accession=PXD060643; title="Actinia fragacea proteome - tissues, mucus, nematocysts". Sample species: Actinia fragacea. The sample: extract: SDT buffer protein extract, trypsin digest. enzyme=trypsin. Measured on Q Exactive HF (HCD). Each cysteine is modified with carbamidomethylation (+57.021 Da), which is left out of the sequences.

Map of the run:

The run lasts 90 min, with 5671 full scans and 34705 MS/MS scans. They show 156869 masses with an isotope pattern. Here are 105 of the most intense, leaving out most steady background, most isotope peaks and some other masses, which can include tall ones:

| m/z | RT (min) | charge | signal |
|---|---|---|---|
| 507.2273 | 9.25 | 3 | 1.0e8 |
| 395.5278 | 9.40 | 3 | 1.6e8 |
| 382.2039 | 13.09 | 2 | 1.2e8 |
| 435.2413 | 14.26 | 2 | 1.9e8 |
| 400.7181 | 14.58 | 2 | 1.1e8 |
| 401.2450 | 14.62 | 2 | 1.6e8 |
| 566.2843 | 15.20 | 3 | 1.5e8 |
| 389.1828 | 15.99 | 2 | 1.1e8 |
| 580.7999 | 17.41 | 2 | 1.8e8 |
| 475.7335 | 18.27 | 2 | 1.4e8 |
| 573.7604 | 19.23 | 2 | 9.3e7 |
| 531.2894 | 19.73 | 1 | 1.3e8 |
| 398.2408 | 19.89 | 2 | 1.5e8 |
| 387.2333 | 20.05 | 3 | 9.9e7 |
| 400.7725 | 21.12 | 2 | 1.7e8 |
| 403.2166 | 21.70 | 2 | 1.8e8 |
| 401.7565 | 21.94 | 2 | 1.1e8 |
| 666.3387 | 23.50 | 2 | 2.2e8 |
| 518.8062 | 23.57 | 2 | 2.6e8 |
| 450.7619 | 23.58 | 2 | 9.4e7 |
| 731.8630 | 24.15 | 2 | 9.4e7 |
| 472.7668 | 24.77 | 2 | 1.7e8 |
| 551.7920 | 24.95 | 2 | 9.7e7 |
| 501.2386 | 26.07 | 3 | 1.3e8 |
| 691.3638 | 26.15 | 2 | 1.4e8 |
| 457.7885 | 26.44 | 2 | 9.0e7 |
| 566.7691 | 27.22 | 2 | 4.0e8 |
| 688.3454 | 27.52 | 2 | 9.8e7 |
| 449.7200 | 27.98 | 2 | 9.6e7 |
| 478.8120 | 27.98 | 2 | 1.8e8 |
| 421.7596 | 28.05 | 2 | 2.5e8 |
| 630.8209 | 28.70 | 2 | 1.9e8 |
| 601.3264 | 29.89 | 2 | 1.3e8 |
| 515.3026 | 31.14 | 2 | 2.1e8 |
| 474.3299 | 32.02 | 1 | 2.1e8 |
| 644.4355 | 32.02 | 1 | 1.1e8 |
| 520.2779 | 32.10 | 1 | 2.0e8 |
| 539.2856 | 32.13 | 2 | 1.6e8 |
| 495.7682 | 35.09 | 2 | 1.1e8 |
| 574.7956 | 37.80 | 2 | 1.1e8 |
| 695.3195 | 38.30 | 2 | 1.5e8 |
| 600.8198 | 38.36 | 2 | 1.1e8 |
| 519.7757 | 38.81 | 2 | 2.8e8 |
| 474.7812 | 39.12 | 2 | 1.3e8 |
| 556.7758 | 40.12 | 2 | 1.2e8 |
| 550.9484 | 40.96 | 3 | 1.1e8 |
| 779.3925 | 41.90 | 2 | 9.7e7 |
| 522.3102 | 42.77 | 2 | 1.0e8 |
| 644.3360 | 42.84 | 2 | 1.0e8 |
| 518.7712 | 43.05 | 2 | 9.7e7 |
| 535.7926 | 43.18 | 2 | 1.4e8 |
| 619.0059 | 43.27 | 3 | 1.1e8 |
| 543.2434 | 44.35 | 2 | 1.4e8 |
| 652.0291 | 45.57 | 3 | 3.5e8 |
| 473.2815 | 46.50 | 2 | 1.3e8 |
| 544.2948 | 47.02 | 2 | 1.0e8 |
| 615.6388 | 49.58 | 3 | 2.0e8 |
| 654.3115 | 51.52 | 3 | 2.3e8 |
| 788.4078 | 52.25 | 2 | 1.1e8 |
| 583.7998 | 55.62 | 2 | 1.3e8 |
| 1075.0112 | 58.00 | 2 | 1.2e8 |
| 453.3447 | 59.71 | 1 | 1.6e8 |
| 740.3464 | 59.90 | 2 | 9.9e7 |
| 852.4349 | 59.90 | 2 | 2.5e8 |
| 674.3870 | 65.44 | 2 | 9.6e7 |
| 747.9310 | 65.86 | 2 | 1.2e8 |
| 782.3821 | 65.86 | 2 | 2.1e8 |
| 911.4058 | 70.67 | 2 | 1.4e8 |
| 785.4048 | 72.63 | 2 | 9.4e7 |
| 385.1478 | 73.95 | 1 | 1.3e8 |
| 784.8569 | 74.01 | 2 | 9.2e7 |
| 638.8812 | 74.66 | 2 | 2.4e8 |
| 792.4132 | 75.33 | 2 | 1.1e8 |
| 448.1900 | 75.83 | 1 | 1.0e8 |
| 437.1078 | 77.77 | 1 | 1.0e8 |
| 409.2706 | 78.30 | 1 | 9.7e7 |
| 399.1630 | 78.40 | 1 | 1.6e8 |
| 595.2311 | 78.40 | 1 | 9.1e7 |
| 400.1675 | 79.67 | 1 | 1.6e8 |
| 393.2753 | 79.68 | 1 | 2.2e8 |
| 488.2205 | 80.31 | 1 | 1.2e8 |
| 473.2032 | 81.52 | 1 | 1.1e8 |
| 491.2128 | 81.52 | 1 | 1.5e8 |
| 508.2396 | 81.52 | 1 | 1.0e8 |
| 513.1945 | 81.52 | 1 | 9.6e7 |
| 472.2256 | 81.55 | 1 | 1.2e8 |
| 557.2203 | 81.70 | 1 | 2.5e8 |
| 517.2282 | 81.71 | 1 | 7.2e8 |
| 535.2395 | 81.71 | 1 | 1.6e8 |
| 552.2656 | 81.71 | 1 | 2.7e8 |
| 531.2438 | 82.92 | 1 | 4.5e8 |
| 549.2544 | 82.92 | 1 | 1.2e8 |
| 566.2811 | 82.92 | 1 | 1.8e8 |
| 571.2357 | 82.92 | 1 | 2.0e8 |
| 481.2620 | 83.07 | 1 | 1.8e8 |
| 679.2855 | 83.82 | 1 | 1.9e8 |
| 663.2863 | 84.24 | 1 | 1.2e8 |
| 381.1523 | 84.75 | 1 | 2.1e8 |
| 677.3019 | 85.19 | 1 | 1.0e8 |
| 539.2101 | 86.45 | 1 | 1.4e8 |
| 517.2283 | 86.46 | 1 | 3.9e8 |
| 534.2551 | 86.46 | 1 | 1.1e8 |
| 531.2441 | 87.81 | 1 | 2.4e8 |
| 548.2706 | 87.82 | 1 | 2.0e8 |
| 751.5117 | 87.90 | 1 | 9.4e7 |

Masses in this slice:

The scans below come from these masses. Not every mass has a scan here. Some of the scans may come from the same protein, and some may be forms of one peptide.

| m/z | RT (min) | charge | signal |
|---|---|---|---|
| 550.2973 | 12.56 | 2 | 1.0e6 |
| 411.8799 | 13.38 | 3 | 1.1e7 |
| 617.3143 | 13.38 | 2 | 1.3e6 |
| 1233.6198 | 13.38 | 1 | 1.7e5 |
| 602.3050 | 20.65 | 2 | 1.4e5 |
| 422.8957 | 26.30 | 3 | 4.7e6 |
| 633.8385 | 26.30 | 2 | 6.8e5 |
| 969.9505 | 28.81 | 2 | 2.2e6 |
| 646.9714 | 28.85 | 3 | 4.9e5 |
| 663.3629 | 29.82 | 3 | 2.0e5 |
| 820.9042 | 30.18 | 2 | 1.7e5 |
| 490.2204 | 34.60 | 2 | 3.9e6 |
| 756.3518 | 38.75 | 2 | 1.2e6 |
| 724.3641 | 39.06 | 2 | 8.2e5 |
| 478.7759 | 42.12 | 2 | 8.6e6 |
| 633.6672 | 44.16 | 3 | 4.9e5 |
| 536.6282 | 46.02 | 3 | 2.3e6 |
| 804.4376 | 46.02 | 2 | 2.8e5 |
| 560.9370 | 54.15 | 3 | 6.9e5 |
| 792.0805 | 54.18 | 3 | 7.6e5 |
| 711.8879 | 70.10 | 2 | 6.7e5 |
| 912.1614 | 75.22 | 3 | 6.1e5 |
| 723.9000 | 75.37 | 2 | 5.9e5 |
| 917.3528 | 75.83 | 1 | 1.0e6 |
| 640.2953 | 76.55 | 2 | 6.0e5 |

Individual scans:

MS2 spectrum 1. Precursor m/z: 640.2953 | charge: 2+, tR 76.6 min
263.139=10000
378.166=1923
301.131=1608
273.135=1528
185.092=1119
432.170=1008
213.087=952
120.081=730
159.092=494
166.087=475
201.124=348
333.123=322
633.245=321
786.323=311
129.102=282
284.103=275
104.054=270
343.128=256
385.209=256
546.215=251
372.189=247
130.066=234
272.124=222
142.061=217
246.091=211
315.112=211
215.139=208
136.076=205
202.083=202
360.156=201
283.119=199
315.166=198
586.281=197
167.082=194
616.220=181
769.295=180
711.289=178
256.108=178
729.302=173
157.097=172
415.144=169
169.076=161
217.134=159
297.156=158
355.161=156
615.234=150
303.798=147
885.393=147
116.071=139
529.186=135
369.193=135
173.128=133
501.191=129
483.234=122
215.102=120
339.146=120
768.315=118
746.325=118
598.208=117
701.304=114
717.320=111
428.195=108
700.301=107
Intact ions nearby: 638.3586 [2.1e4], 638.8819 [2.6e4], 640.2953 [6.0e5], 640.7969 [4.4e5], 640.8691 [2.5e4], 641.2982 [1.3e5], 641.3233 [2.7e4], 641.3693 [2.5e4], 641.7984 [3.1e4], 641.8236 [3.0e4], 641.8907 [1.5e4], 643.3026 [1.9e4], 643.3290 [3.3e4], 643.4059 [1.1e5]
Sequences that fit:
  NWMNSLGVDPF | very strong
From: Fimbrin (LOC116306387, A0A6P8J2J9, Actinia tenebrosa)
Labelled peaks: 166.09: y1 | 263.14: y2 | 378.17: y3 | 301.13: b2 | 432.17: b3 | 546.22: b4 | 633.25: b5 | 746.33: b6 | 360.16: y3-H2O | 283.12: b2-H2O | 284.10: b2-NH3 | 415.14: b3-NH3 | 529.19: b4-NH3 | 615.23: b5-H2O | 616.22: b5-NH3 | 729.30: b6-NH3 | 786.32: b7-NH3 | 885.39: b8-NH3 | 273.14: a2 | 129.10: internal-GV-CO | 157.10: internal-GV | 173.13: internal-SL-CO | 185.09: internal-DP-CO | 201.12: internal-SL | 202.08: internal-NS | 213.09: internal-DP | 215.10: internal-VD | 246.09: internal-MN | 272.12: internal-GVD | 297.16: internal-NSL-H2O | 315.11: internal-MNS-H2O | 315.17: internal-NSL | 333.12: internal-MNS | 372.19: internal-NSLG | 385.21: internal-LGVD | 104.05: Imm-M | 120.08: Imm-F | 159.09: Imm-W

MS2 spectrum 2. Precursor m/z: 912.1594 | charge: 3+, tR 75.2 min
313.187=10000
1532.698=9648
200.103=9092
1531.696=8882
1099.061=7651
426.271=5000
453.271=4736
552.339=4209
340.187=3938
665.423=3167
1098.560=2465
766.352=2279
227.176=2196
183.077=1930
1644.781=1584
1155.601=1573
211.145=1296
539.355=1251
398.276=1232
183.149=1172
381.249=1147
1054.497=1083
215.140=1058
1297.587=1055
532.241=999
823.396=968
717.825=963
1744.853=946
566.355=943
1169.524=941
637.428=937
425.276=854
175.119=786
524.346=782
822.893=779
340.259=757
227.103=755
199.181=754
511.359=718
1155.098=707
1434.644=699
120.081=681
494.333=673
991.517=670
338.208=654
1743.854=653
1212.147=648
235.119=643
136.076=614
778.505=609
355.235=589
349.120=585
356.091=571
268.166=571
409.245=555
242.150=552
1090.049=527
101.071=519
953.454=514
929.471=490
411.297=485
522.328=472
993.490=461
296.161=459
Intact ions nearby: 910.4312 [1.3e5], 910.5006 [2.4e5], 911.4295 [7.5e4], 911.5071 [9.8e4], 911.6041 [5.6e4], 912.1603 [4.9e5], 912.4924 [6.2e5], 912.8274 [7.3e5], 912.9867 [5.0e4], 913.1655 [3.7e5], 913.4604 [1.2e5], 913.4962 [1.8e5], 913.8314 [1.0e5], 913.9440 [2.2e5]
Sequences that fit:
  AQLLLPLEIVLPHQDTATTTMCLR | very strong
From: Uncharacterized protein LOC116293198 (LOC116293198, A0A6P8HV39, Actinia tenebrosa)
Labelled peaks: 175.12: y1 | 953.45: y8 | 1054.50: y9 | 1169.52: y10 | 1297.59: y11 | 1434.64: y12 | 717.83: y12++ | 1531.70: y13 | 766.35: y13++ | 1644.78: y14 | 822.89: y14++ | 1743.85: y15 | 993.49: y17++ | 1098.56: y19++ | 1155.10: y20++ | 200.10: b2 | 313.19: b3 | 426.27: b4 | 539.36: b5 | 1090.05: y19-NH3++ | 183.08: b2-NH3 | 296.16: b3-NH3 | 409.25: b4-NH3 | 522.33: b5-NH3 | 398.28: a4 | 511.36: a5 | 183.15: internal-LP-CO | 199.18: internal-LL-CO | 211.15: internal-LP | 227.18: internal-LL | 235.12: internal-PH | 242.15: internal-QL | 340.19: internal-PLE | 340.26: internal-LLL | 355.24: internal-QLL | 453.27: internal-LPLE | 552.34: internal-PLEIV | 665.42: internal-PLEIVL | 101.07: Imm-Q | 823.40: y14++ 13C | 1155.60: y20++ 13C | 1532.70: y13 13C | 1744.85: y15 13C

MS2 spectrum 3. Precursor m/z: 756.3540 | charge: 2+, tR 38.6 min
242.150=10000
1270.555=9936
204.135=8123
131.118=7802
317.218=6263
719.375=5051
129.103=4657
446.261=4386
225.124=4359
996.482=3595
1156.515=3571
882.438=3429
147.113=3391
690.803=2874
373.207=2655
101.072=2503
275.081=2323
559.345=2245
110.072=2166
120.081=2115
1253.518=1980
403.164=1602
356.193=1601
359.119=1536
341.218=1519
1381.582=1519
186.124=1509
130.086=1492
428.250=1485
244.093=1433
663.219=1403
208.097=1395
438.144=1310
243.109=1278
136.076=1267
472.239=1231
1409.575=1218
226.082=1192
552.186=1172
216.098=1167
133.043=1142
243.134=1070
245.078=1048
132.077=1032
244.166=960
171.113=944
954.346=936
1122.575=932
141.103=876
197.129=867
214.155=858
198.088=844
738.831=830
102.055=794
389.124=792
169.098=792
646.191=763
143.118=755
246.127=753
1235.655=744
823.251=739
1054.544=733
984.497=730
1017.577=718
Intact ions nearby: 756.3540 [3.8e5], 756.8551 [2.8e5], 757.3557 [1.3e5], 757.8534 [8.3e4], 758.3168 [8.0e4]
Sequences that fit:
  IQNCNYCLELGK | very strong
From: Fimbrin (LOC116306387, A0A6P8J2J9, Actinia tenebrosa)
Labelled peaks: 147.11: y1 | 204.14: y2 | 317.22: y3 | 446.26: y4 | 559.35: y5 | 719.38: y6 | 882.44: y7 | 996.48: y8 | 1156.52: y9 | 1270.56: y10 | 242.15: b2 | 356.19: b3 | 129.10: y1-H2O | 130.09: y1-NH3 | 186.12: y2-H2O | 428.25: y4-H2O | 1253.52: y10-NH3 | 1381.58: y11-NH3 | 690.80: y11-H2O++ | 225.12: b2-NH3 | 214.16: a2 | 143.12: internal-LG-CO | 171.11: internal-LG | 243.11: internal-QN | 243.13: internal-LE | 275.08: internal-NC | 389.12: internal-NCN | 403.16: internal-CLE | 438.14: internal-CNY | 552.19: internal-NCNY | 101.07: Imm-Q | 102.06: Imm-E | 133.04: Imm-C(cam) | 136.08: Imm-Y

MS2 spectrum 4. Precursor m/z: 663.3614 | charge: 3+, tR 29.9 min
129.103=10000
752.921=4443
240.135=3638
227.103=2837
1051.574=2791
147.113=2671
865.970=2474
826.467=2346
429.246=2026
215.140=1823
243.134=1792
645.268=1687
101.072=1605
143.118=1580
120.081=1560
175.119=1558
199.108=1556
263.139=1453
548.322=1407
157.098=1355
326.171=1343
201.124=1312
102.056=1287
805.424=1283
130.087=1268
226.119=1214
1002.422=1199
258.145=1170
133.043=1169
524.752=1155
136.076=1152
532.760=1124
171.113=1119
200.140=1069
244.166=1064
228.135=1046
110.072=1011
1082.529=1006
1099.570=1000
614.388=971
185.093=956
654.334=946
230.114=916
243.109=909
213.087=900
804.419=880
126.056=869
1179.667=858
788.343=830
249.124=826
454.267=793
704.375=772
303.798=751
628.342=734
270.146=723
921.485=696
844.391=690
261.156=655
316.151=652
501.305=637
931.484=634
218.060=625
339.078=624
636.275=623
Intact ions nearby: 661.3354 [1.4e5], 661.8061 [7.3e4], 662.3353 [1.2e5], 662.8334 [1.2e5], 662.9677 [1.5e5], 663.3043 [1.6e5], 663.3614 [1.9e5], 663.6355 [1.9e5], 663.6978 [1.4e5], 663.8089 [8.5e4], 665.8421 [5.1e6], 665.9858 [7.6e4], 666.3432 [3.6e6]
Sequences that fit: no peptide assigned

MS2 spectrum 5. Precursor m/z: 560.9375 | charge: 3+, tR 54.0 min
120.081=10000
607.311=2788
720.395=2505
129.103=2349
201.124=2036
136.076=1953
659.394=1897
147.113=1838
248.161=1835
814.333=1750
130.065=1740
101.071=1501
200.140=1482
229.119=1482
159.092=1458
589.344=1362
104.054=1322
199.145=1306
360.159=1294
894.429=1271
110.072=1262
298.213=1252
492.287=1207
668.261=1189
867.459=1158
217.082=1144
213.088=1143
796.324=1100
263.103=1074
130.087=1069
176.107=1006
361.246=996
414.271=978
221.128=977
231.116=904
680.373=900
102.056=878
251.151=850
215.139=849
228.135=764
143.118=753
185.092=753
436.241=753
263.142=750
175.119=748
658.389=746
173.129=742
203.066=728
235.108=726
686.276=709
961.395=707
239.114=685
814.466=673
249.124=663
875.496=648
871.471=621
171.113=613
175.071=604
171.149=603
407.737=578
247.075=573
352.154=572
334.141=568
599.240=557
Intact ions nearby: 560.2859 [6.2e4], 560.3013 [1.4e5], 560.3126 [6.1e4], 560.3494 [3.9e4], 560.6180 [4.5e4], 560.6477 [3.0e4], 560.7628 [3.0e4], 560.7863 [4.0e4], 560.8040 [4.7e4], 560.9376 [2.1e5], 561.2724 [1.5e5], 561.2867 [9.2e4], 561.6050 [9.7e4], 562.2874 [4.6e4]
Sequences that fit:
  SDTHTGSQFLDMLTK | very strong
From: Fimbrin (LOC116306387, A0A6P8J2J9, Actinia tenebrosa)
Labelled peaks: 147.11: y1 | 248.16: y2 | 361.25: y3 | 492.29: y4 | 607.31: y5 | 720.40: y6 | 867.46: y7 | 203.07: b2 | 599.24: b6 | 686.28: b7 | 814.33: b8 | 961.40: b9 | 129.10: y1-H2O | 130.09: y1-NH3 | 668.26: b7-H2O | 796.32: b8-H2O | 175.07: a2 | 201.12: internal-LD-CO | 215.14: internal-LT | 217.08: internal-DT | 229.12: internal-LD | 239.11: internal-TH | 247.08: internal-DM | 360.16: internal-LDM | 101.07: Imm-Q | 104.05: Imm-M | 110.07: Imm-H | 120.08: Imm-F

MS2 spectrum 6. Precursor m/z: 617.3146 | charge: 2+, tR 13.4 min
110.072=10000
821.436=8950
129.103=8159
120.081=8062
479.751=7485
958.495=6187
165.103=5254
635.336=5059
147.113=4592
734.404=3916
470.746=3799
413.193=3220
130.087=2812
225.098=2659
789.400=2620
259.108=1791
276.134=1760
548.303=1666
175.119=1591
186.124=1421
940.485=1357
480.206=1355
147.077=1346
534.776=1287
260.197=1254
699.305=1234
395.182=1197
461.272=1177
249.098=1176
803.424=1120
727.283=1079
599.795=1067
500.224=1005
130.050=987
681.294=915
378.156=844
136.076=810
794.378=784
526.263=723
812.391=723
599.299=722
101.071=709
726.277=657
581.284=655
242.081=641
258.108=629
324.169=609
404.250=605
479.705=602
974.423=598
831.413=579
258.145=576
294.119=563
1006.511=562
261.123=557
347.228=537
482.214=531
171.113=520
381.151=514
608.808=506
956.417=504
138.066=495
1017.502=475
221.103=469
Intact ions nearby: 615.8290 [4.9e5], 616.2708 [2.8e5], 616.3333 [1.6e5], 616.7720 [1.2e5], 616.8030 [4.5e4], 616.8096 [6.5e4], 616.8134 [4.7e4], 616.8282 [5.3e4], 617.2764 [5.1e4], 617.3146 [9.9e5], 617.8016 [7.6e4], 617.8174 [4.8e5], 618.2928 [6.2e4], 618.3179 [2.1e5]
Sequences that fit:
  FQHSVSSGGSLK | very strong
From: Uncharacterized protein LOC116293198 (LOC116293198, A0A6P8HV39, Actinia tenebrosa)
Labelled peaks: 147.11: y1 | 260.20: y2 | 347.23: y3 | 404.25: y4 | 461.27: y5 | 548.30: y6 | 635.34: y7 | 734.40: y8 | 821.44: y9 | 958.50: y10 | 479.75: y10++ | 276.13: b2 | 413.19: b3 | 500.22: b4 | 599.30: b5 | 129.10: y1-H2O | 130.09: y1-NH3 | 803.42: y9-H2O | 940.49: y10-H2O | 470.75: y10-H2O++ | 534.78: y11-H2O++ | 259.11: b2-NH3 | 395.18: b3-H2O | 482.21: b4-H2O | 581.28: b5-H2O | 956.42: b10-H2O | 225.10: internal-HS | 258.15: internal-GSL | 324.17: internal-HSV | 101.07: Imm-Q | 110.07: Imm-H | 120.08: Imm-F

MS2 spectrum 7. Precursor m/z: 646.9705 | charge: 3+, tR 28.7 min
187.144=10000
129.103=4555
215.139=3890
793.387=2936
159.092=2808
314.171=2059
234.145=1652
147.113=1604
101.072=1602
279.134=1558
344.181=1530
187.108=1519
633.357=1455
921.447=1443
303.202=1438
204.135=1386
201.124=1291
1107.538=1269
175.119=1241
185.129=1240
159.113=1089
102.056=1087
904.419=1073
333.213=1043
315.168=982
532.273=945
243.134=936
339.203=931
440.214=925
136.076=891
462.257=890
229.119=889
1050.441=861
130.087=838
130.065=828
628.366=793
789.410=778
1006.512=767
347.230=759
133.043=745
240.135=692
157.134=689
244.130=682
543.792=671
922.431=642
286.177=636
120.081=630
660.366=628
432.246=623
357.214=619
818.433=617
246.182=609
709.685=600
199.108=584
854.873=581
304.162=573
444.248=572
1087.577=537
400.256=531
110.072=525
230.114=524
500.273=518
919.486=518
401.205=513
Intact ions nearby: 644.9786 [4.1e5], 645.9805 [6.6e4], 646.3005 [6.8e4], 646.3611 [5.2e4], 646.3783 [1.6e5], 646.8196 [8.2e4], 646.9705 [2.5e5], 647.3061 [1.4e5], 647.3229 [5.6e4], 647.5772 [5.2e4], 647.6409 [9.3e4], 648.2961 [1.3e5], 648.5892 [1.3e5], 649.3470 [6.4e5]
Sequences that fit:
  TISGGSNTNWQCGTQTVK | strong
From: Uncharacterized protein LOC116293198 (LOC116293198, A0A6P8HV39, Actinia tenebrosa)
Labelled peaks: 147.11: y1 | 246.18: y2 | 347.23: y3 | 633.36: y6 | 793.39: y7 | 921.45: y8 | 215.14: b2 | 129.10: y1-H2O | 130.09: y1-NH3 | 904.42: y8-NH3 | 187.14: a2 | 315.17: internal-ISGG | 101.07: Imm-Q | 133.04: Imm-C(cam) | 159.09: Imm-W

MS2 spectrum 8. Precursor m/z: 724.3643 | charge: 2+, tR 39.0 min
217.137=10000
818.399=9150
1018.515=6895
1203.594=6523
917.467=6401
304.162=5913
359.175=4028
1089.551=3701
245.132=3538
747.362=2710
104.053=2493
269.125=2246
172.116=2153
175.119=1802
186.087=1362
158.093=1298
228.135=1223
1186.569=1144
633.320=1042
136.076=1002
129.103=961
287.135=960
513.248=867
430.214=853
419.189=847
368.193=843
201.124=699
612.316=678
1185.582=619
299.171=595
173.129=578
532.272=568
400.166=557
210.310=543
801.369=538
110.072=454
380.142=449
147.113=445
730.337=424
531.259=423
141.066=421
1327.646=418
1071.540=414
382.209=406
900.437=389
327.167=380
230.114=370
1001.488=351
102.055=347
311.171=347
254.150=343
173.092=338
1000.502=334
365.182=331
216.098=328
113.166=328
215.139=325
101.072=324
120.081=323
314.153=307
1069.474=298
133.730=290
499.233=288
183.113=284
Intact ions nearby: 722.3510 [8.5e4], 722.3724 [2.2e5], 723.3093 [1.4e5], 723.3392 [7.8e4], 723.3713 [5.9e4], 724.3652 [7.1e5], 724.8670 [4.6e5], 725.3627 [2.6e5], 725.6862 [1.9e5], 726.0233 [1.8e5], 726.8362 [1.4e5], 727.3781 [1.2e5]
Sequences that fit:
  MINATVANTIDER | very strong
From: Fimbrin (LOC116306387, A0A6P8J2J9, Actinia tenebrosa)
Labelled peaks: 175.12: y1 | 304.16: y2 | 419.19: y3 | 532.27: y4 | 633.32: y5 | 747.36: y6 | 818.40: y7 | 917.47: y8 | 1018.52: y9 | 1089.55: y10 | 1203.59: y11 | 245.13: b2 | 359.18: b3 | 430.21: b4 | 531.26: b5 | 158.09: y1-NH3 | 287.14: y2-NH3 | 730.34: y6-NH3 | 365.18: y6-H2O++ | 801.37: y7-NH3 | 900.44: y8-NH3 | 1000.50: y9-H2O | 1001.49: y9-NH3 | 1071.54: y10-H2O | 1185.58: y11-H2O | 1186.57: y11-NH3 | 513.25: b5-H2O | 612.32: b6-H2O | 217.14: a2 | 173.09: internal-AT | 173.13: internal-TV-CO | 183.11: internal-TV-H2O | 186.09: internal-NA | 201.12: internal-TV | 215.14: internal-TI | 216.10: internal-NT | 228.14: internal-IN | 299.17: internal-INA | 102.06: Imm-E | 104.05: Imm-M

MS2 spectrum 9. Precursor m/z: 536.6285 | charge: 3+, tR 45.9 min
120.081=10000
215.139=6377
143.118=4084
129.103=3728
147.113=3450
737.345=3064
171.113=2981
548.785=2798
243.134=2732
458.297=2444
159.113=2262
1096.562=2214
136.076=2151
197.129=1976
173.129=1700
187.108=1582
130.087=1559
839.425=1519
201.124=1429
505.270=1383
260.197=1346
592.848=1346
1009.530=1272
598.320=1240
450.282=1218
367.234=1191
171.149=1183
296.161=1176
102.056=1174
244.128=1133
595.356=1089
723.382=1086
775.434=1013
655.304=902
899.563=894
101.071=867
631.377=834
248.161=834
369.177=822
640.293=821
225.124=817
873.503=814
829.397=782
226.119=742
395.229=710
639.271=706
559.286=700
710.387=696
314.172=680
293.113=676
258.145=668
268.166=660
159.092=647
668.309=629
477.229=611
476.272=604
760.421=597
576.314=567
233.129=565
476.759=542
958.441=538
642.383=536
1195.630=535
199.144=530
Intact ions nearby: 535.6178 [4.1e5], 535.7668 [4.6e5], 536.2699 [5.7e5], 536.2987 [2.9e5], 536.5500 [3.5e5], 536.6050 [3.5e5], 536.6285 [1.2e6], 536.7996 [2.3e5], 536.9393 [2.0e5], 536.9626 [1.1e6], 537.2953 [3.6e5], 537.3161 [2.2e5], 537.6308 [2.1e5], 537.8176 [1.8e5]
Sequences that fit:
  ELAVVSGLEDHPTIK | very strong
From: Carboxypeptidase B-like (LOC116293333, A0A6P8HLJ0, Actinia tenebrosa)
Labelled peaks: 147.11: y1 | 260.20: y2 | 458.30: y4 | 595.36: y5 | 710.39: y6 | 839.43: y7 | 476.76: y8++ | 1009.53: y9 | 505.27: y9++ | 1096.56: y10 | 548.79: y10++ | 1195.63: y11 | 598.32: y11++ | 243.13: b2 | 314.17: b3 | 129.10: y1-H2O | 130.09: y1-NH3 | 225.12: b2-H2O | 296.16: b3-H2O | 395.23: b4-H2O | 102.06: a1 | 215.14: a2 | 226.12: internal-VSG-H2O | 244.13: internal-VSG | 258.15: internal-SGL

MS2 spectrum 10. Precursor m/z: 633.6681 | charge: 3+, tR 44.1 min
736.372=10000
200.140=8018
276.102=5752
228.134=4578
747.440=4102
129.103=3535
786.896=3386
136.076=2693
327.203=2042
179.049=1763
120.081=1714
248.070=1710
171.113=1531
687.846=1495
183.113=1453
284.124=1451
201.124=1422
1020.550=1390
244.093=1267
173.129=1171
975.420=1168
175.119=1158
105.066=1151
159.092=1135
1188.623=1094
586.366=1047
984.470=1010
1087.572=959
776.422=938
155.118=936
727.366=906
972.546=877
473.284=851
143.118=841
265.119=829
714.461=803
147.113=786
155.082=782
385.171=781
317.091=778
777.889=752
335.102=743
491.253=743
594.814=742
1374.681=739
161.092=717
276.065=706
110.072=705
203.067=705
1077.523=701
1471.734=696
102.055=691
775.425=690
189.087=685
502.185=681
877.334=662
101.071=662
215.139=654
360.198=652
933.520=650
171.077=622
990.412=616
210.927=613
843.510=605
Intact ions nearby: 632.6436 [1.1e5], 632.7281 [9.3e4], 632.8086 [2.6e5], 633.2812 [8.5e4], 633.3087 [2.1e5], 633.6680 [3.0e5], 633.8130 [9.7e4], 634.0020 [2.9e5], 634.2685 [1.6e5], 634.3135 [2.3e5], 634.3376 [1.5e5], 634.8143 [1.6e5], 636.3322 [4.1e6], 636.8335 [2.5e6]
Sequences that fit:
  NLVTPGETDEEKLLNAR | very strong
From: Fimbrin (LOC116306387, A0A6P8J2J9, Actinia tenebrosa)
Labelled peaks: 175.12: y1 | 360.20: y3 | 473.28: y4 | 586.37: y5 | 714.46: y6 | 843.51: y7 | 972.55: y8 | 1087.57: y9 | 1188.62: y10 | 594.81: y10++ | 1374.68: y12 | 687.85: y12++ | 1471.73: y13 | 736.37: y13++ | 786.90: y14++ | 228.13: b2 | 327.20: b3 | 727.37: y13-H2O++ | 777.89: y14-H2O++ | 200.14: a2 | 155.08: internal-PG | 173.13: internal-VT-CO | 183.11: internal-VT-H2O | 201.12: internal-VT | 284.12: internal-PGE | 385.17: internal-TPGE | 102.06: Imm-E

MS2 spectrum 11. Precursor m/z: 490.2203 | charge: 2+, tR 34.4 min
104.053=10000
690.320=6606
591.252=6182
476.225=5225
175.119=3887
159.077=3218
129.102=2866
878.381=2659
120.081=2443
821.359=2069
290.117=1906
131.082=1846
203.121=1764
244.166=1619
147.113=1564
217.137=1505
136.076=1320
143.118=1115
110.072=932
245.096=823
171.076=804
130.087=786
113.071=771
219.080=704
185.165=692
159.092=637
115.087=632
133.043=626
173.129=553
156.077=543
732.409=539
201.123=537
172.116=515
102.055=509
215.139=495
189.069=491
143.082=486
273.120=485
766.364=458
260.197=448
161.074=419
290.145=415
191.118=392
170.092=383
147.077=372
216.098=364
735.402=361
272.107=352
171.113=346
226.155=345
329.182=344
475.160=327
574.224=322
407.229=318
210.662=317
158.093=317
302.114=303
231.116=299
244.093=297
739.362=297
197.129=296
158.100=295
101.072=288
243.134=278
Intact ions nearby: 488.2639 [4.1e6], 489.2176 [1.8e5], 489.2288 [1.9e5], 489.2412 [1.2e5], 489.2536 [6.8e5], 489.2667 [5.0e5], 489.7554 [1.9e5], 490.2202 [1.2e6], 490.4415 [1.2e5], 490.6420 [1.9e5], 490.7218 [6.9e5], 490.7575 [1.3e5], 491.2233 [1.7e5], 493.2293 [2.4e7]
Sequences that fit:
  TGMVDWDR | very strong
From: Fimbrin (LOC116306387, A0A6P8J2J9, Actinia tenebrosa)
Labelled peaks: 175.12: y1 | 290.15: y2 | 476.23: y3 | 591.25: y4 | 690.32: y5 | 821.36: y6 | 878.38: y7 | 159.08: b2 | 290.12: b3 | 158.09: y1-NH3 | 273.12: y2-NH3 | 574.22: y4-NH3 | 272.11: b3-H2O | 131.08: a2 | 161.07: internal-GM-CO | 189.07: internal-GM | 203.12: internal-MV-CO | 231.12: internal-MV | 302.11: internal-DW | 104.05: Imm-M | 159.09: Imm-W

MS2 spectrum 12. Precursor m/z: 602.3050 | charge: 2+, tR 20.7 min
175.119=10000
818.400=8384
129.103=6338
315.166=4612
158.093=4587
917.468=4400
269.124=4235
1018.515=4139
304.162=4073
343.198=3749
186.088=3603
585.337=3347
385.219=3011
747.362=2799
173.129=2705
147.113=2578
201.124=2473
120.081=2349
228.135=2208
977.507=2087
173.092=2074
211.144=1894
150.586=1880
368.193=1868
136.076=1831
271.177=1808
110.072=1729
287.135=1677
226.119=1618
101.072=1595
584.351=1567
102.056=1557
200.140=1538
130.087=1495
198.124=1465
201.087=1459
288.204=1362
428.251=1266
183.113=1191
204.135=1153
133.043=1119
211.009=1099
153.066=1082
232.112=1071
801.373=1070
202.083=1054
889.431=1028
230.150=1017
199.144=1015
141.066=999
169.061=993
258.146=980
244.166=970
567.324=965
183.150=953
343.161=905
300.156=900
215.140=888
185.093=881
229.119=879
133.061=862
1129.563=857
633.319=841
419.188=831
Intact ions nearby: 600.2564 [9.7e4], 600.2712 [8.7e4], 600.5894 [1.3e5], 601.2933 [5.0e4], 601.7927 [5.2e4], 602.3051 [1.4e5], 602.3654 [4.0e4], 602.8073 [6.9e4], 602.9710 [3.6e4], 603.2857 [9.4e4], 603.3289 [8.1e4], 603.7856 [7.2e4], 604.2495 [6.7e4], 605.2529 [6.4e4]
Compared with scan 8, the neutral mass is about 244.12 Da lighter. Shared peaks include scan 8's y1, y2, y3, y5, y6, y7, y8 and y9. Shifted by that mass: scan 8's b5 to 287.14 (b3 here).
Sequences that fit:
  NATVANTIDER | very strong
From: Fimbrin (LOC116306387, A0A6P8J2J9, Actinia tenebrosa)
Labelled peaks: 175.12: y1 | 304.16: y2 | 419.19: y3 | 633.32: y5 | 747.36: y6 | 818.40: y7 | 917.47: y8 | 1018.52: y9 | 186.09: b2 | 287.14: b3 | 801.37: y7-NH3 | 169.06: b2-NH3 | 269.12: b3-H2O | 368.19: b4-H2O | 158.09: a2 | 343.20: internal-ATVA | 102.06: Imm-E

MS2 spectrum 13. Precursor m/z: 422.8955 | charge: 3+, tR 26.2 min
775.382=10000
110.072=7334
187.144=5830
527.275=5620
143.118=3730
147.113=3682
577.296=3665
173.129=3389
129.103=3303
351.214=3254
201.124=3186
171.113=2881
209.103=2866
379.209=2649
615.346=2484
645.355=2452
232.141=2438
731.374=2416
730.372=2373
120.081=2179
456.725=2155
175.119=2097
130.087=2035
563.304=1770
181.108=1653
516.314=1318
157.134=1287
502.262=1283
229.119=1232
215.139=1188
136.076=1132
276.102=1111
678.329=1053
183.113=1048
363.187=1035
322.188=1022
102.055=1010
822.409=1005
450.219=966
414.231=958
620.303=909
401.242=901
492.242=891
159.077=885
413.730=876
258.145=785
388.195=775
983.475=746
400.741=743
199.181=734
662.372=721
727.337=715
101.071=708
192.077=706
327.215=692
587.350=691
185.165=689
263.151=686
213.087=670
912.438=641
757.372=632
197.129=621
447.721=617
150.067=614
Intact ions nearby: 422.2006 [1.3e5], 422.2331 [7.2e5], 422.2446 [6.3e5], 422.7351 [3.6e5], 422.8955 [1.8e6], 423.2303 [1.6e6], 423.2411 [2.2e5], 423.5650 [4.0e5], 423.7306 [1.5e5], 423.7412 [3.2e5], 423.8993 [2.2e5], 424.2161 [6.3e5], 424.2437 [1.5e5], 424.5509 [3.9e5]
Sequences that fit:
  IGIAHPDLSSEK | very strong
From: Uncharacterized protein LOC116286772 (LOC116286772, A0A6P8H0K1, Actinia tenebrosa)
Labelled peaks: 147.11: y1 | 363.19: y3 | 450.22: y4 | 563.30: y5 | 678.33: y6 | 775.38: y7 | 388.20: y7++ | 912.44: y8 | 456.73: y8++ | 983.48: y9 | 492.24: y9++ | 577.30: y11++ | 171.11: b2 | 129.10: y1-H2O | 130.09: y1-NH3 | 258.15: y2-H2O | 757.37: y7-H2O | 447.72: y8-H2O++ | 143.12: a2 | 322.19: internal-IAH | 379.21: internal-GIAH | 102.06: Imm-E | 110.07: Imm-H

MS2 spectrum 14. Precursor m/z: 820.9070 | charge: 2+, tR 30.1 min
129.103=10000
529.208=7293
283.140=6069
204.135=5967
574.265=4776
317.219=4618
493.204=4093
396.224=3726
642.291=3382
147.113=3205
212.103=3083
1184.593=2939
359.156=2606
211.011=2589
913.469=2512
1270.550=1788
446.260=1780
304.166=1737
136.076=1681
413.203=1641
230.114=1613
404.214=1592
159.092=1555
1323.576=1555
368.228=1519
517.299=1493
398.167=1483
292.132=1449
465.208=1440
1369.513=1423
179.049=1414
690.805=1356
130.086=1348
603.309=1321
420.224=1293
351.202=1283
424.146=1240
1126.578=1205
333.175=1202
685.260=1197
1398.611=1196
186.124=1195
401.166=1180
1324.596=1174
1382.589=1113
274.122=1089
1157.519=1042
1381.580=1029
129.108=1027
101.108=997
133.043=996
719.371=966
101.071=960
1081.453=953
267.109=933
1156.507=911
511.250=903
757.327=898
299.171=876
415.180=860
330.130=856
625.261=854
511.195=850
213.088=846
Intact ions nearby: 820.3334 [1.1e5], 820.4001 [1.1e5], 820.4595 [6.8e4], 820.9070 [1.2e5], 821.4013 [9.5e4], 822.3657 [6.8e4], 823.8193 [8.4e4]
Sequences that fit:
  KIQNCNYCLELGK at M+1 | very strong
From: Fimbrin (LOC116306387, A0A6P8J2J9, Actinia tenebrosa)
Labelled peaks: 147.11: y1 | 204.14: y2 | 317.22: y3 | 446.26: y4 | 719.37: y6 | 1156.51: y9 | 1270.55: y10 | 1398.61: y11 | 1081.45: b8 | 1323.58: b10 | 129.10: y1-H2O | 130.09: y1-NH3 | 186.12: y2-H2O | 1381.58: y11-NH3 | 690.81: y11-H2O++ | 101.11: a1 | 101.07: Imm-Q | 133.04: Imm-C(cam) | 136.08: Imm-Y | 1157.52: y9 13C | 1382.59: y11-NH3 13C

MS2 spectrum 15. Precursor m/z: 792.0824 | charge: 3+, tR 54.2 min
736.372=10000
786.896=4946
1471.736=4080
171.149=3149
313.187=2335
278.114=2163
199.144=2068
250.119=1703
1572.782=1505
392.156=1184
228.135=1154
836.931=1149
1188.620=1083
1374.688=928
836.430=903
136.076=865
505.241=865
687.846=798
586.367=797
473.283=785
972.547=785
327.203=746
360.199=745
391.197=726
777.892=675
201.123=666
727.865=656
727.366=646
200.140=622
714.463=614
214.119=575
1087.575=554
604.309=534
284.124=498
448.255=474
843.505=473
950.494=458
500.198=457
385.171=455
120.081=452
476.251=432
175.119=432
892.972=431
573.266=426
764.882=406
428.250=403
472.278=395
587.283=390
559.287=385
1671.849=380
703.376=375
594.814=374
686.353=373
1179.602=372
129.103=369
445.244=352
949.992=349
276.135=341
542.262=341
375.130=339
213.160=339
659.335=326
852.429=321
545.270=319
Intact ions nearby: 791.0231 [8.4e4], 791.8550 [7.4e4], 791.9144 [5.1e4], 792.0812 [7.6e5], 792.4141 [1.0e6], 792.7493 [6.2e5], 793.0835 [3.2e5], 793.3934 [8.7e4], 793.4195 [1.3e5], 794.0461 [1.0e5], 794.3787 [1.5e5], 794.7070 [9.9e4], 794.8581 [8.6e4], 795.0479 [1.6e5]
Against scan 10, this peptide measures about 475.24 Da heavier. Recurring here: that scan's y9, y10, y10++, y12, y12++, y13, y13++ and y14++. Moved by the same mass: scan 10's b2 to 703.38 (b6 here).
Sequences that fit:
  VVNYNLVTPGETDEEKLLNAR | very strong
From: Fimbrin (LOC116306387, A0A6P8J2J9, Actinia tenebrosa)
Labelled peaks: 175.12: y1 | 360.20: y3 | 473.28: y4 | 586.37: y5 | 714.46: y6 | 843.51: y7 | 972.55: y8 | 1087.58: y9 | 1188.62: y10 | 594.81: y10++ | 659.34: y11++ | 1374.69: y12 | 687.85: y12++ | 1471.74: y13 | 736.37: y13++ | 1572.78: y14 | 786.90: y14++ | 1671.85: y15 | 836.43: y15++ | 892.97: y16++ | 949.99: y17++ | 199.14: b2 | 313.19: b3 | 476.25: b4 | 703.38: b6 | 727.37: y13-H2O++ | 727.87: y13-NH3++ | 777.89: y14-H2O++ | 573.27: b5-NH3 | 686.35: b6-NH3 | 171.15: a2 | 448.26: a4 | 200.14: internal-NL-CO | 201.12: internal-VT | 213.16: internal-LV | 214.12: internal-VN | 228.14: internal-NL | 250.12: internal-NY-CO | 278.11: internal-NY | 284.12: internal-PGE | 327.20: internal-NLV | 385.17: internal-TPGE | 391.20: internal-YNL | 392.16: internal-NYN | 428.25: internal-NLVT | 500.20: internal-PGETD | 505.24: internal-NYNL | 136.08: Imm-Y | 836.93: y15++ 13C | 950.49: y17++ 13C

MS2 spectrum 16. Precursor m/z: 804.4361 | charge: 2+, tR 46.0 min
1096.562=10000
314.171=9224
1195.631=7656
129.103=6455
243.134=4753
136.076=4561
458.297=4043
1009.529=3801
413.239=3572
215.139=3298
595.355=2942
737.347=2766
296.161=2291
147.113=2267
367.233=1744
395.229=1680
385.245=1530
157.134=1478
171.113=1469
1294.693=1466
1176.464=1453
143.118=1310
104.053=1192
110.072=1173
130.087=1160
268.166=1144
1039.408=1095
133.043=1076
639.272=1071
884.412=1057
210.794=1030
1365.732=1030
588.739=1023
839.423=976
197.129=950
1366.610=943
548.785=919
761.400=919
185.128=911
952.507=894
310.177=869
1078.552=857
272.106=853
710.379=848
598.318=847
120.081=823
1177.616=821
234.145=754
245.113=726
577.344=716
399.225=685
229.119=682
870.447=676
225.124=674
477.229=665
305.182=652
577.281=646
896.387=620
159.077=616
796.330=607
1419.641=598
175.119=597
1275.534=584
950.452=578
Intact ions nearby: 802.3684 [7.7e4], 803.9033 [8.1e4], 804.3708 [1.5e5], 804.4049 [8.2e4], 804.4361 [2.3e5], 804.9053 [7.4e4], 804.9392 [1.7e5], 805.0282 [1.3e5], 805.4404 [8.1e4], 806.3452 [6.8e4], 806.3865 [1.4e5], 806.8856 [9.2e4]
Same neutral mass as scan 9, in a different charge state and at about the same time. Recurring here: scan 9's y5, y6, y7, y9, y10, y10++, y11 and y11++.
Sequences that fit:
  ELAVVSGLEDHPTIK | very strong
From: Carboxypeptidase B-like (LOC116293333, A0A6P8HLJ0, Actinia tenebrosa)
Labelled peaks: 147.11: y1 | 458.30: y4 | 595.36: y5 | 710.38: y6 | 839.42: y7 | 952.51: y8 | 1009.53: y9 | 1096.56: y10 | 548.79: y10++ | 1195.63: y11 | 598.32: y11++ | 1294.69: y12 | 1365.73: y13 | 243.13: b2 | 314.17: b3 | 413.24: b4 | 129.10: y1-H2O | 130.09: y1-NH3 | 577.34: y5-H2O | 1078.55: y10-H2O | 1177.62: y11-H2O | 225.12: b2-H2O | 296.16: b3-H2O | 395.23: b4-H2O | 215.14: a2 | 385.25: a4 | 143.12: internal-AV-CO | 157.13: internal-LA-CO | 171.11: internal-AV | 185.13: internal-LA | 110.07: Imm-H

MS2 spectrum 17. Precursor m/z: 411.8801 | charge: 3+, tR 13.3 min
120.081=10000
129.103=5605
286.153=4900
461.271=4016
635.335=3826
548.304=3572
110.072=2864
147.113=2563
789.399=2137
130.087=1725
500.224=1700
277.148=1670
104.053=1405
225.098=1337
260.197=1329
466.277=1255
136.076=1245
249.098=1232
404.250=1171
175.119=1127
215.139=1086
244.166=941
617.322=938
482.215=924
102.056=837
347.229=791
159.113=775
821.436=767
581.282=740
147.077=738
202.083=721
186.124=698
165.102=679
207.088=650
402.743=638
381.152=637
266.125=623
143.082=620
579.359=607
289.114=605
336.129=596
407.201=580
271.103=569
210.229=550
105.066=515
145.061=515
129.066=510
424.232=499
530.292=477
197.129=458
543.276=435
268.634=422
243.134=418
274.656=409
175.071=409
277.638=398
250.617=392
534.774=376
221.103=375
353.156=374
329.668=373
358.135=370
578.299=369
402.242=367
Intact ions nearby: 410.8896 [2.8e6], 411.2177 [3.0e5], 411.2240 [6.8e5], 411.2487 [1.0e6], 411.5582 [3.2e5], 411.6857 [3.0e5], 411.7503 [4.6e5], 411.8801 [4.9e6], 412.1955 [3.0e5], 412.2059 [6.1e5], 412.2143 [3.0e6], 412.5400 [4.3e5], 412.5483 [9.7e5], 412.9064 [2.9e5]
The same neutral mass as scan 6, at another charge and at about the same time. The peaks in common include that scan's y1, y2, y3, y4, y5, y6, y7 and y9.
Sequences that fit:
  FQHSVSSGGSLK | very strong
From: Uncharacterized protein LOC116293198 (LOC116293198, A0A6P8HV39, Actinia tenebrosa)
Labelled peaks: 147.11: y1 | 260.20: y2 | 347.23: y3 | 404.25: y4 | 461.27: y5 | 548.30: y6 | 274.66: y6++ | 635.34: y7 | 821.44: y9 | 500.22: b4 | 250.62: b4++ | 129.10: y1-H2O | 130.09: y1-NH3 | 530.29: y6-H2O | 617.32: y7-H2O | 534.77: y11-H2O++ | 482.22: b4-H2O | 581.28: b5-H2O | 145.06: internal-SG | 147.08: internal-SS-CO | 175.07: internal-SS | 202.08: internal-SGG | 207.09: internal-HS-H2O | 225.10: internal-HS | 266.13: internal-QH | 289.11: internal-SSGG | 353.16: internal-QHS | 110.07: Imm-H | 120.08: Imm-F

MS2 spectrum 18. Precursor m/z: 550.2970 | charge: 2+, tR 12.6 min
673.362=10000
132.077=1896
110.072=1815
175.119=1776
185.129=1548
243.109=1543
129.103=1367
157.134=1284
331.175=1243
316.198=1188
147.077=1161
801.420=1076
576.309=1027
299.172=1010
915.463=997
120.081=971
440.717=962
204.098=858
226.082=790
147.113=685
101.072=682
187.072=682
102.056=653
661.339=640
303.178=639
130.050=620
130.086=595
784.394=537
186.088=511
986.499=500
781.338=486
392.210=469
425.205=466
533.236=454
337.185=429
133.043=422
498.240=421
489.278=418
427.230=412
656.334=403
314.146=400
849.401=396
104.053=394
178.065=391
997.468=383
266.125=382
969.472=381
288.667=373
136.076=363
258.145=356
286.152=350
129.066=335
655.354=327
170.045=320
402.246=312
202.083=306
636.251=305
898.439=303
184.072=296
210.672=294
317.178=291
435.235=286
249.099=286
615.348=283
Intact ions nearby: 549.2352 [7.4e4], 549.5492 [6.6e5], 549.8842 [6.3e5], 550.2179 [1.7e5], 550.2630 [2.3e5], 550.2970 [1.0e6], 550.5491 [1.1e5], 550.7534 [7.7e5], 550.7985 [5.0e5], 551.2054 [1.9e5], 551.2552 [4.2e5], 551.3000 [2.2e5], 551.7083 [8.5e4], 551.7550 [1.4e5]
Sequences that fit:
  LANQPSSVQR | very strong
From: Carboxypeptidase B-like (LOC116293333, A0A6P8HLJ0, Actinia tenebrosa)
Labelled peaks: 175.12: y1 | 303.18: y2 | 402.25: y3 | 489.28: y4 | 576.31: y5 | 673.36: y6 | 337.19: y6++ | 801.42: y7 | 915.46: y8 | 986.50: y9 | 185.13: b2 | 299.17: b3 | 427.23: b4 | 286.15: y2-NH3 | 655.35: y6-H2O | 656.33: y6-NH3 | 784.39: y7-NH3 | 392.21: y7-H2O++ | 898.44: y8-NH3 | 969.47: y9-NH3 | 157.13: a2 | 186.09: internal-AN | 243.11: internal-NQ | 314.15: internal-ANQ | 101.07: Imm-Q

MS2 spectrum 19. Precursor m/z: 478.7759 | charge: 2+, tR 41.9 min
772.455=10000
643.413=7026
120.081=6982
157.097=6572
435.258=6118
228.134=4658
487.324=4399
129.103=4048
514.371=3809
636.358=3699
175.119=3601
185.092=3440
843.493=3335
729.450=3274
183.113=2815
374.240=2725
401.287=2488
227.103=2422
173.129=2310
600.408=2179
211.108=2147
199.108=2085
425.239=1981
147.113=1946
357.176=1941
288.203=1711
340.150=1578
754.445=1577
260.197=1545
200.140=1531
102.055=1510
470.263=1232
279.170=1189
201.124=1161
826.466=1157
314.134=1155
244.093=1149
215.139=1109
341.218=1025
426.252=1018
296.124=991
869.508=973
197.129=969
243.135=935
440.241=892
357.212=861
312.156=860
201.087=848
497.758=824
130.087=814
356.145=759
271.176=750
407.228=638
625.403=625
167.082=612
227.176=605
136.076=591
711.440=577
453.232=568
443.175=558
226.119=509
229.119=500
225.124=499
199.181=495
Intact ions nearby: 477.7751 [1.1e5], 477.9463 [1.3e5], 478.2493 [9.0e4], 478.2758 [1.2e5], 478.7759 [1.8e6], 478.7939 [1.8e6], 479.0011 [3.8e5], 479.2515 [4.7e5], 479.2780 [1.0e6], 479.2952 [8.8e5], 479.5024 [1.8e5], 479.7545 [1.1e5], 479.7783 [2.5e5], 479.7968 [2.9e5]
Sequences that fit:
  SPEELLLR | very strong
From: Fimbrin (LOC116306387, A0A6P8J2J9, Actinia tenebrosa)
Labelled peaks: 175.12: y1 | 288.20: y2 | 401.29: y3 | 514.37: y4 | 643.41: y5 | 772.46: y6 | 869.51: y7 | 435.26: y7++ | 185.09: b2 | 314.13: b3 | 443.18: b4 | 271.18: y2-NH3 | 625.40: y5-H2O | 754.45: y6-H2O | 426.25: y7-H2O++ | 167.08: b2-H2O | 296.12: b3-H2O | 157.10: a2 | 470.26: precursor-NH3++ | 199.11: internal-PE-CO | 199.18: internal-LL-CO | 215.14: internal-EL-CO | 225.12: internal-EL-H2O | 227.10: internal-PE | 227.18: internal-LL | 243.14: internal-EL | 356.15: internal-PEE | 102.06: Imm-E

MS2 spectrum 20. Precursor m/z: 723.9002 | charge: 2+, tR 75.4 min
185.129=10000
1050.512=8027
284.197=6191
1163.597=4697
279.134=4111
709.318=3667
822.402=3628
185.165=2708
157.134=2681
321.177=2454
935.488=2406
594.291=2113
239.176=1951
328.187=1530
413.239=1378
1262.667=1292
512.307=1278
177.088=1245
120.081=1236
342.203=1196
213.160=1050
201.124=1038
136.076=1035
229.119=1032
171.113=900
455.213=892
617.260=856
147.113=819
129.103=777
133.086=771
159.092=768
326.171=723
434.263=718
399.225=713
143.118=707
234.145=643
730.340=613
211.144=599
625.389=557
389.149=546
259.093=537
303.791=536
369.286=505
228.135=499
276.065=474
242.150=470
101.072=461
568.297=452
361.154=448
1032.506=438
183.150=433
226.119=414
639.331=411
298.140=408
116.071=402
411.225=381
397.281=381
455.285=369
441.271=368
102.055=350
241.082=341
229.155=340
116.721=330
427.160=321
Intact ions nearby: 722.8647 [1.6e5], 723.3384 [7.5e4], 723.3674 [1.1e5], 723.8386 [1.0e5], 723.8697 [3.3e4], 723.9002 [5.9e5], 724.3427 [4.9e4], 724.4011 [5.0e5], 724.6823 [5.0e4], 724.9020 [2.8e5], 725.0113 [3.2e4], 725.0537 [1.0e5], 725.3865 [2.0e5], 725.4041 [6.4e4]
Sequences that fit:
  LAVIDLIDCISSK | very strong
From: Fimbrin (LOC116306387, A0A6P8J2J9, Actinia tenebrosa)
Labelled peaks: 147.11: y1 | 234.15: y2 | 321.18: y3 | 434.26: y4 | 594.29: y5 | 709.32: y6 | 822.40: y7 | 935.49: y8 | 1050.51: y9 | 1163.60: y10 | 1262.67: y11 | 185.13: b2 | 284.20: b3 | 397.28: b4 | 512.31: b5 | 625.39: b6 | 129.10: y1-H2O | 1032.51: y9-H2O | 157.13: a2 | 369.29: a4 | 143.12: internal-AV-CO | 171.11: internal-AV | 185.17: internal-VI-CO | 201.12: internal-IS | 213.16: internal-VI | 229.12: internal-ID | 276.07: internal-DC | 328.19: internal-VID | 342.20: internal-IDL | 361.15: internal-CIS | 389.15: internal-IDC | 399.23: internal-AVID | 441.27: internal-VIDL | 455.29: internal-IDLI

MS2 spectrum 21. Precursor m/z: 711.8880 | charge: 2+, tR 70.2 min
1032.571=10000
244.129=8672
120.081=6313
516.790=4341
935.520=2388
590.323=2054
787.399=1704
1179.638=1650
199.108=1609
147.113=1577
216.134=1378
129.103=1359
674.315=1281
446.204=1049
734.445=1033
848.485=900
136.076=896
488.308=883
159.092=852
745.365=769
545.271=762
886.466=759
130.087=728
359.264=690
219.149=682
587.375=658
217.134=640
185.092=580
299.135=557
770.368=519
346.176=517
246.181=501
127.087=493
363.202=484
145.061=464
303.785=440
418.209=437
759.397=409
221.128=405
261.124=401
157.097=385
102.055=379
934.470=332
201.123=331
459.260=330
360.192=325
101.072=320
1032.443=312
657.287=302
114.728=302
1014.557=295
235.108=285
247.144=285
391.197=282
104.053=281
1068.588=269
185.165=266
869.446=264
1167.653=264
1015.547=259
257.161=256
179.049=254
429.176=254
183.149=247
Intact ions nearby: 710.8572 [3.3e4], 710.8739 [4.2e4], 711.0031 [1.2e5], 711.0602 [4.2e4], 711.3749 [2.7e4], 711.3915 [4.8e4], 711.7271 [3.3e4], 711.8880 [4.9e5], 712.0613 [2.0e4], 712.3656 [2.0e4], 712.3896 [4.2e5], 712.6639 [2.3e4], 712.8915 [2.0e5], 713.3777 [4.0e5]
Sequences that fit:
  SGVFPSNFVELVK | very strong
From: CD2-associated protein-like (LOC116306658, A0A6P8IYL2, Actinia tenebrosa)
Labelled peaks: 147.11: y1 | 246.18: y2 | 359.26: y3 | 488.31: y4 | 587.38: y5 | 734.45: y6 | 848.49: y7 | 935.52: y8 | 1032.57: y9 | 516.79: y9++ | 1179.64: y10 | 590.32: y10++ | 145.06: b2 | 244.13: b3 | 391.20: b4 | 129.10: y1-H2O | 130.09: y1-NH3 | 459.26: y8-H2O++ | 1014.56: y9-H2O | 1015.55: y9-NH3 | 216.13: a3 | 363.20: a4 | 157.10: internal-GV | 185.09: internal-PS | 219.15: internal-VF-CO | 247.14: internal-VF | 299.14: internal-PSN | 446.20: internal-FPSN | 545.27: internal-PSNFV | 674.32: internal-PSNFVE | 102.06: Imm-E | 120.08: Imm-F

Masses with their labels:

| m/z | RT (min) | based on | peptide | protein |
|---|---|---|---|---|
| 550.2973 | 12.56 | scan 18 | LANQPSSVQR | Carboxypeptidase B-like (A0A6P8HLJ0) |
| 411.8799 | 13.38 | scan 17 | FQHSVSSGGSLK | Uncharacterized protein LOC116293198 (A0A6P8HV39) |
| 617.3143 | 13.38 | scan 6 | FQHSVSSGGSLK | Uncharacterized protein LOC116293198 (A0A6P8HV39) |
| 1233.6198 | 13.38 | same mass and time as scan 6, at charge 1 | FQHSVSSGGSLK | Uncharacterized protein LOC116293198 (A0A6P8HV39) |
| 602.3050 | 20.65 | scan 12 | NATVANTIDER | Fimbrin (A0A6P8J2J9) |
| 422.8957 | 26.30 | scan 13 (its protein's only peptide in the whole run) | IGIAHPDLSSEK | Uncharacterized protein LOC116286772 (A0A6P8H0K1) (rests on one peptide) |
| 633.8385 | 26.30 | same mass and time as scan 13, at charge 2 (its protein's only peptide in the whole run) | IGIAHPDLSSEK | Uncharacterized protein LOC116286772 (A0A6P8H0K1) (rests on one peptide) |
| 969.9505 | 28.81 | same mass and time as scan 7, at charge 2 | TISGGSNTNWQCGTQTVK | Uncharacterized protein LOC116293198 (A0A6P8HV39) |
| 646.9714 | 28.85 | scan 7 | TISGGSNTNWQCGTQTVK | Uncharacterized protein LOC116293198 (A0A6P8HV39) |
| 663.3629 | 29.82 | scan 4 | no label | - |
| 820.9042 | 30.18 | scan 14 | KIQNCNYCLELGK at M+1 | Fimbrin (A0A6P8J2J9) |
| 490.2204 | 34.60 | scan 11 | TGMVDWDR | Fimbrin (A0A6P8J2J9) |
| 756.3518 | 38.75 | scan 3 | IQNCNYCLELGK | Fimbrin (A0A6P8J2J9) |
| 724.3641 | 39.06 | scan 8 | MINATVANTIDER | Fimbrin (A0A6P8J2J9) |
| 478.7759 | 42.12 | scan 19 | SPEELLLR | Fimbrin (A0A6P8J2J9) |
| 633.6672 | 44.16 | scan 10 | NLVTPGETDEEKLLNAR | Fimbrin (A0A6P8J2J9) |
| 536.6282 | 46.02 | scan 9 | ELAVVSGLEDHPTIK | Carboxypeptidase B-like (A0A6P8HLJ0) |
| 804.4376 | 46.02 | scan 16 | ELAVVSGLEDHPTIK | Carboxypeptidase B-like (A0A6P8HLJ0) |
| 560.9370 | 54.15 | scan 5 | SDTHTGSQFLDMLTK | Fimbrin (A0A6P8J2J9) |
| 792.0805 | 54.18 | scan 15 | VVNYNLVTPGETDEEKLLNAR | Fimbrin (A0A6P8J2J9) |
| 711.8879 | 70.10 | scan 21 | SGVFPSNFVELVK | CD2-associated protein-like (A0A6P8IYL2) |
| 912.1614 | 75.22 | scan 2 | AQLLLPLEIVLPHQDTATTTMCLR | Uncharacterized protein LOC116293198 (A0A6P8HV39) |
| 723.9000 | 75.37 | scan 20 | LAVIDLIDCISSK | Fimbrin (A0A6P8J2J9) |
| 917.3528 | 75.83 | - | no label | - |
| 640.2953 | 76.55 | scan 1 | NWMNSLGVDPF | Fimbrin (A0A6P8J2J9) |

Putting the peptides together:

- Scans 1, 3, 5, 8, 10, 11, 12, 14, 15, 19 and 20: 11 peptides of Fimbrin (LOC116306387, A0A6P8J2J9, Actinia tenebrosa). These scans cover residues 113-127, 200-212, 299-306, 437-447, 470-477, 493-505 and 588-621 of its 676 residues.
- Scans 2, 6, 7 and 17: 3 peptides of Uncharacterized protein LOC116293198 (LOC116293198, A0A6P8HV39, Actinia tenebrosa). These scans cover residues 115-150 and 167-184 of its 214 residues.
- Scans 9, 16 and 18: 2 peptides of Carboxypeptidase B-like (LOC116293333, A0A6P8HLJ0, Actinia tenebrosa). These scans cover residues 38-52 and 130-139 of its 421 residues.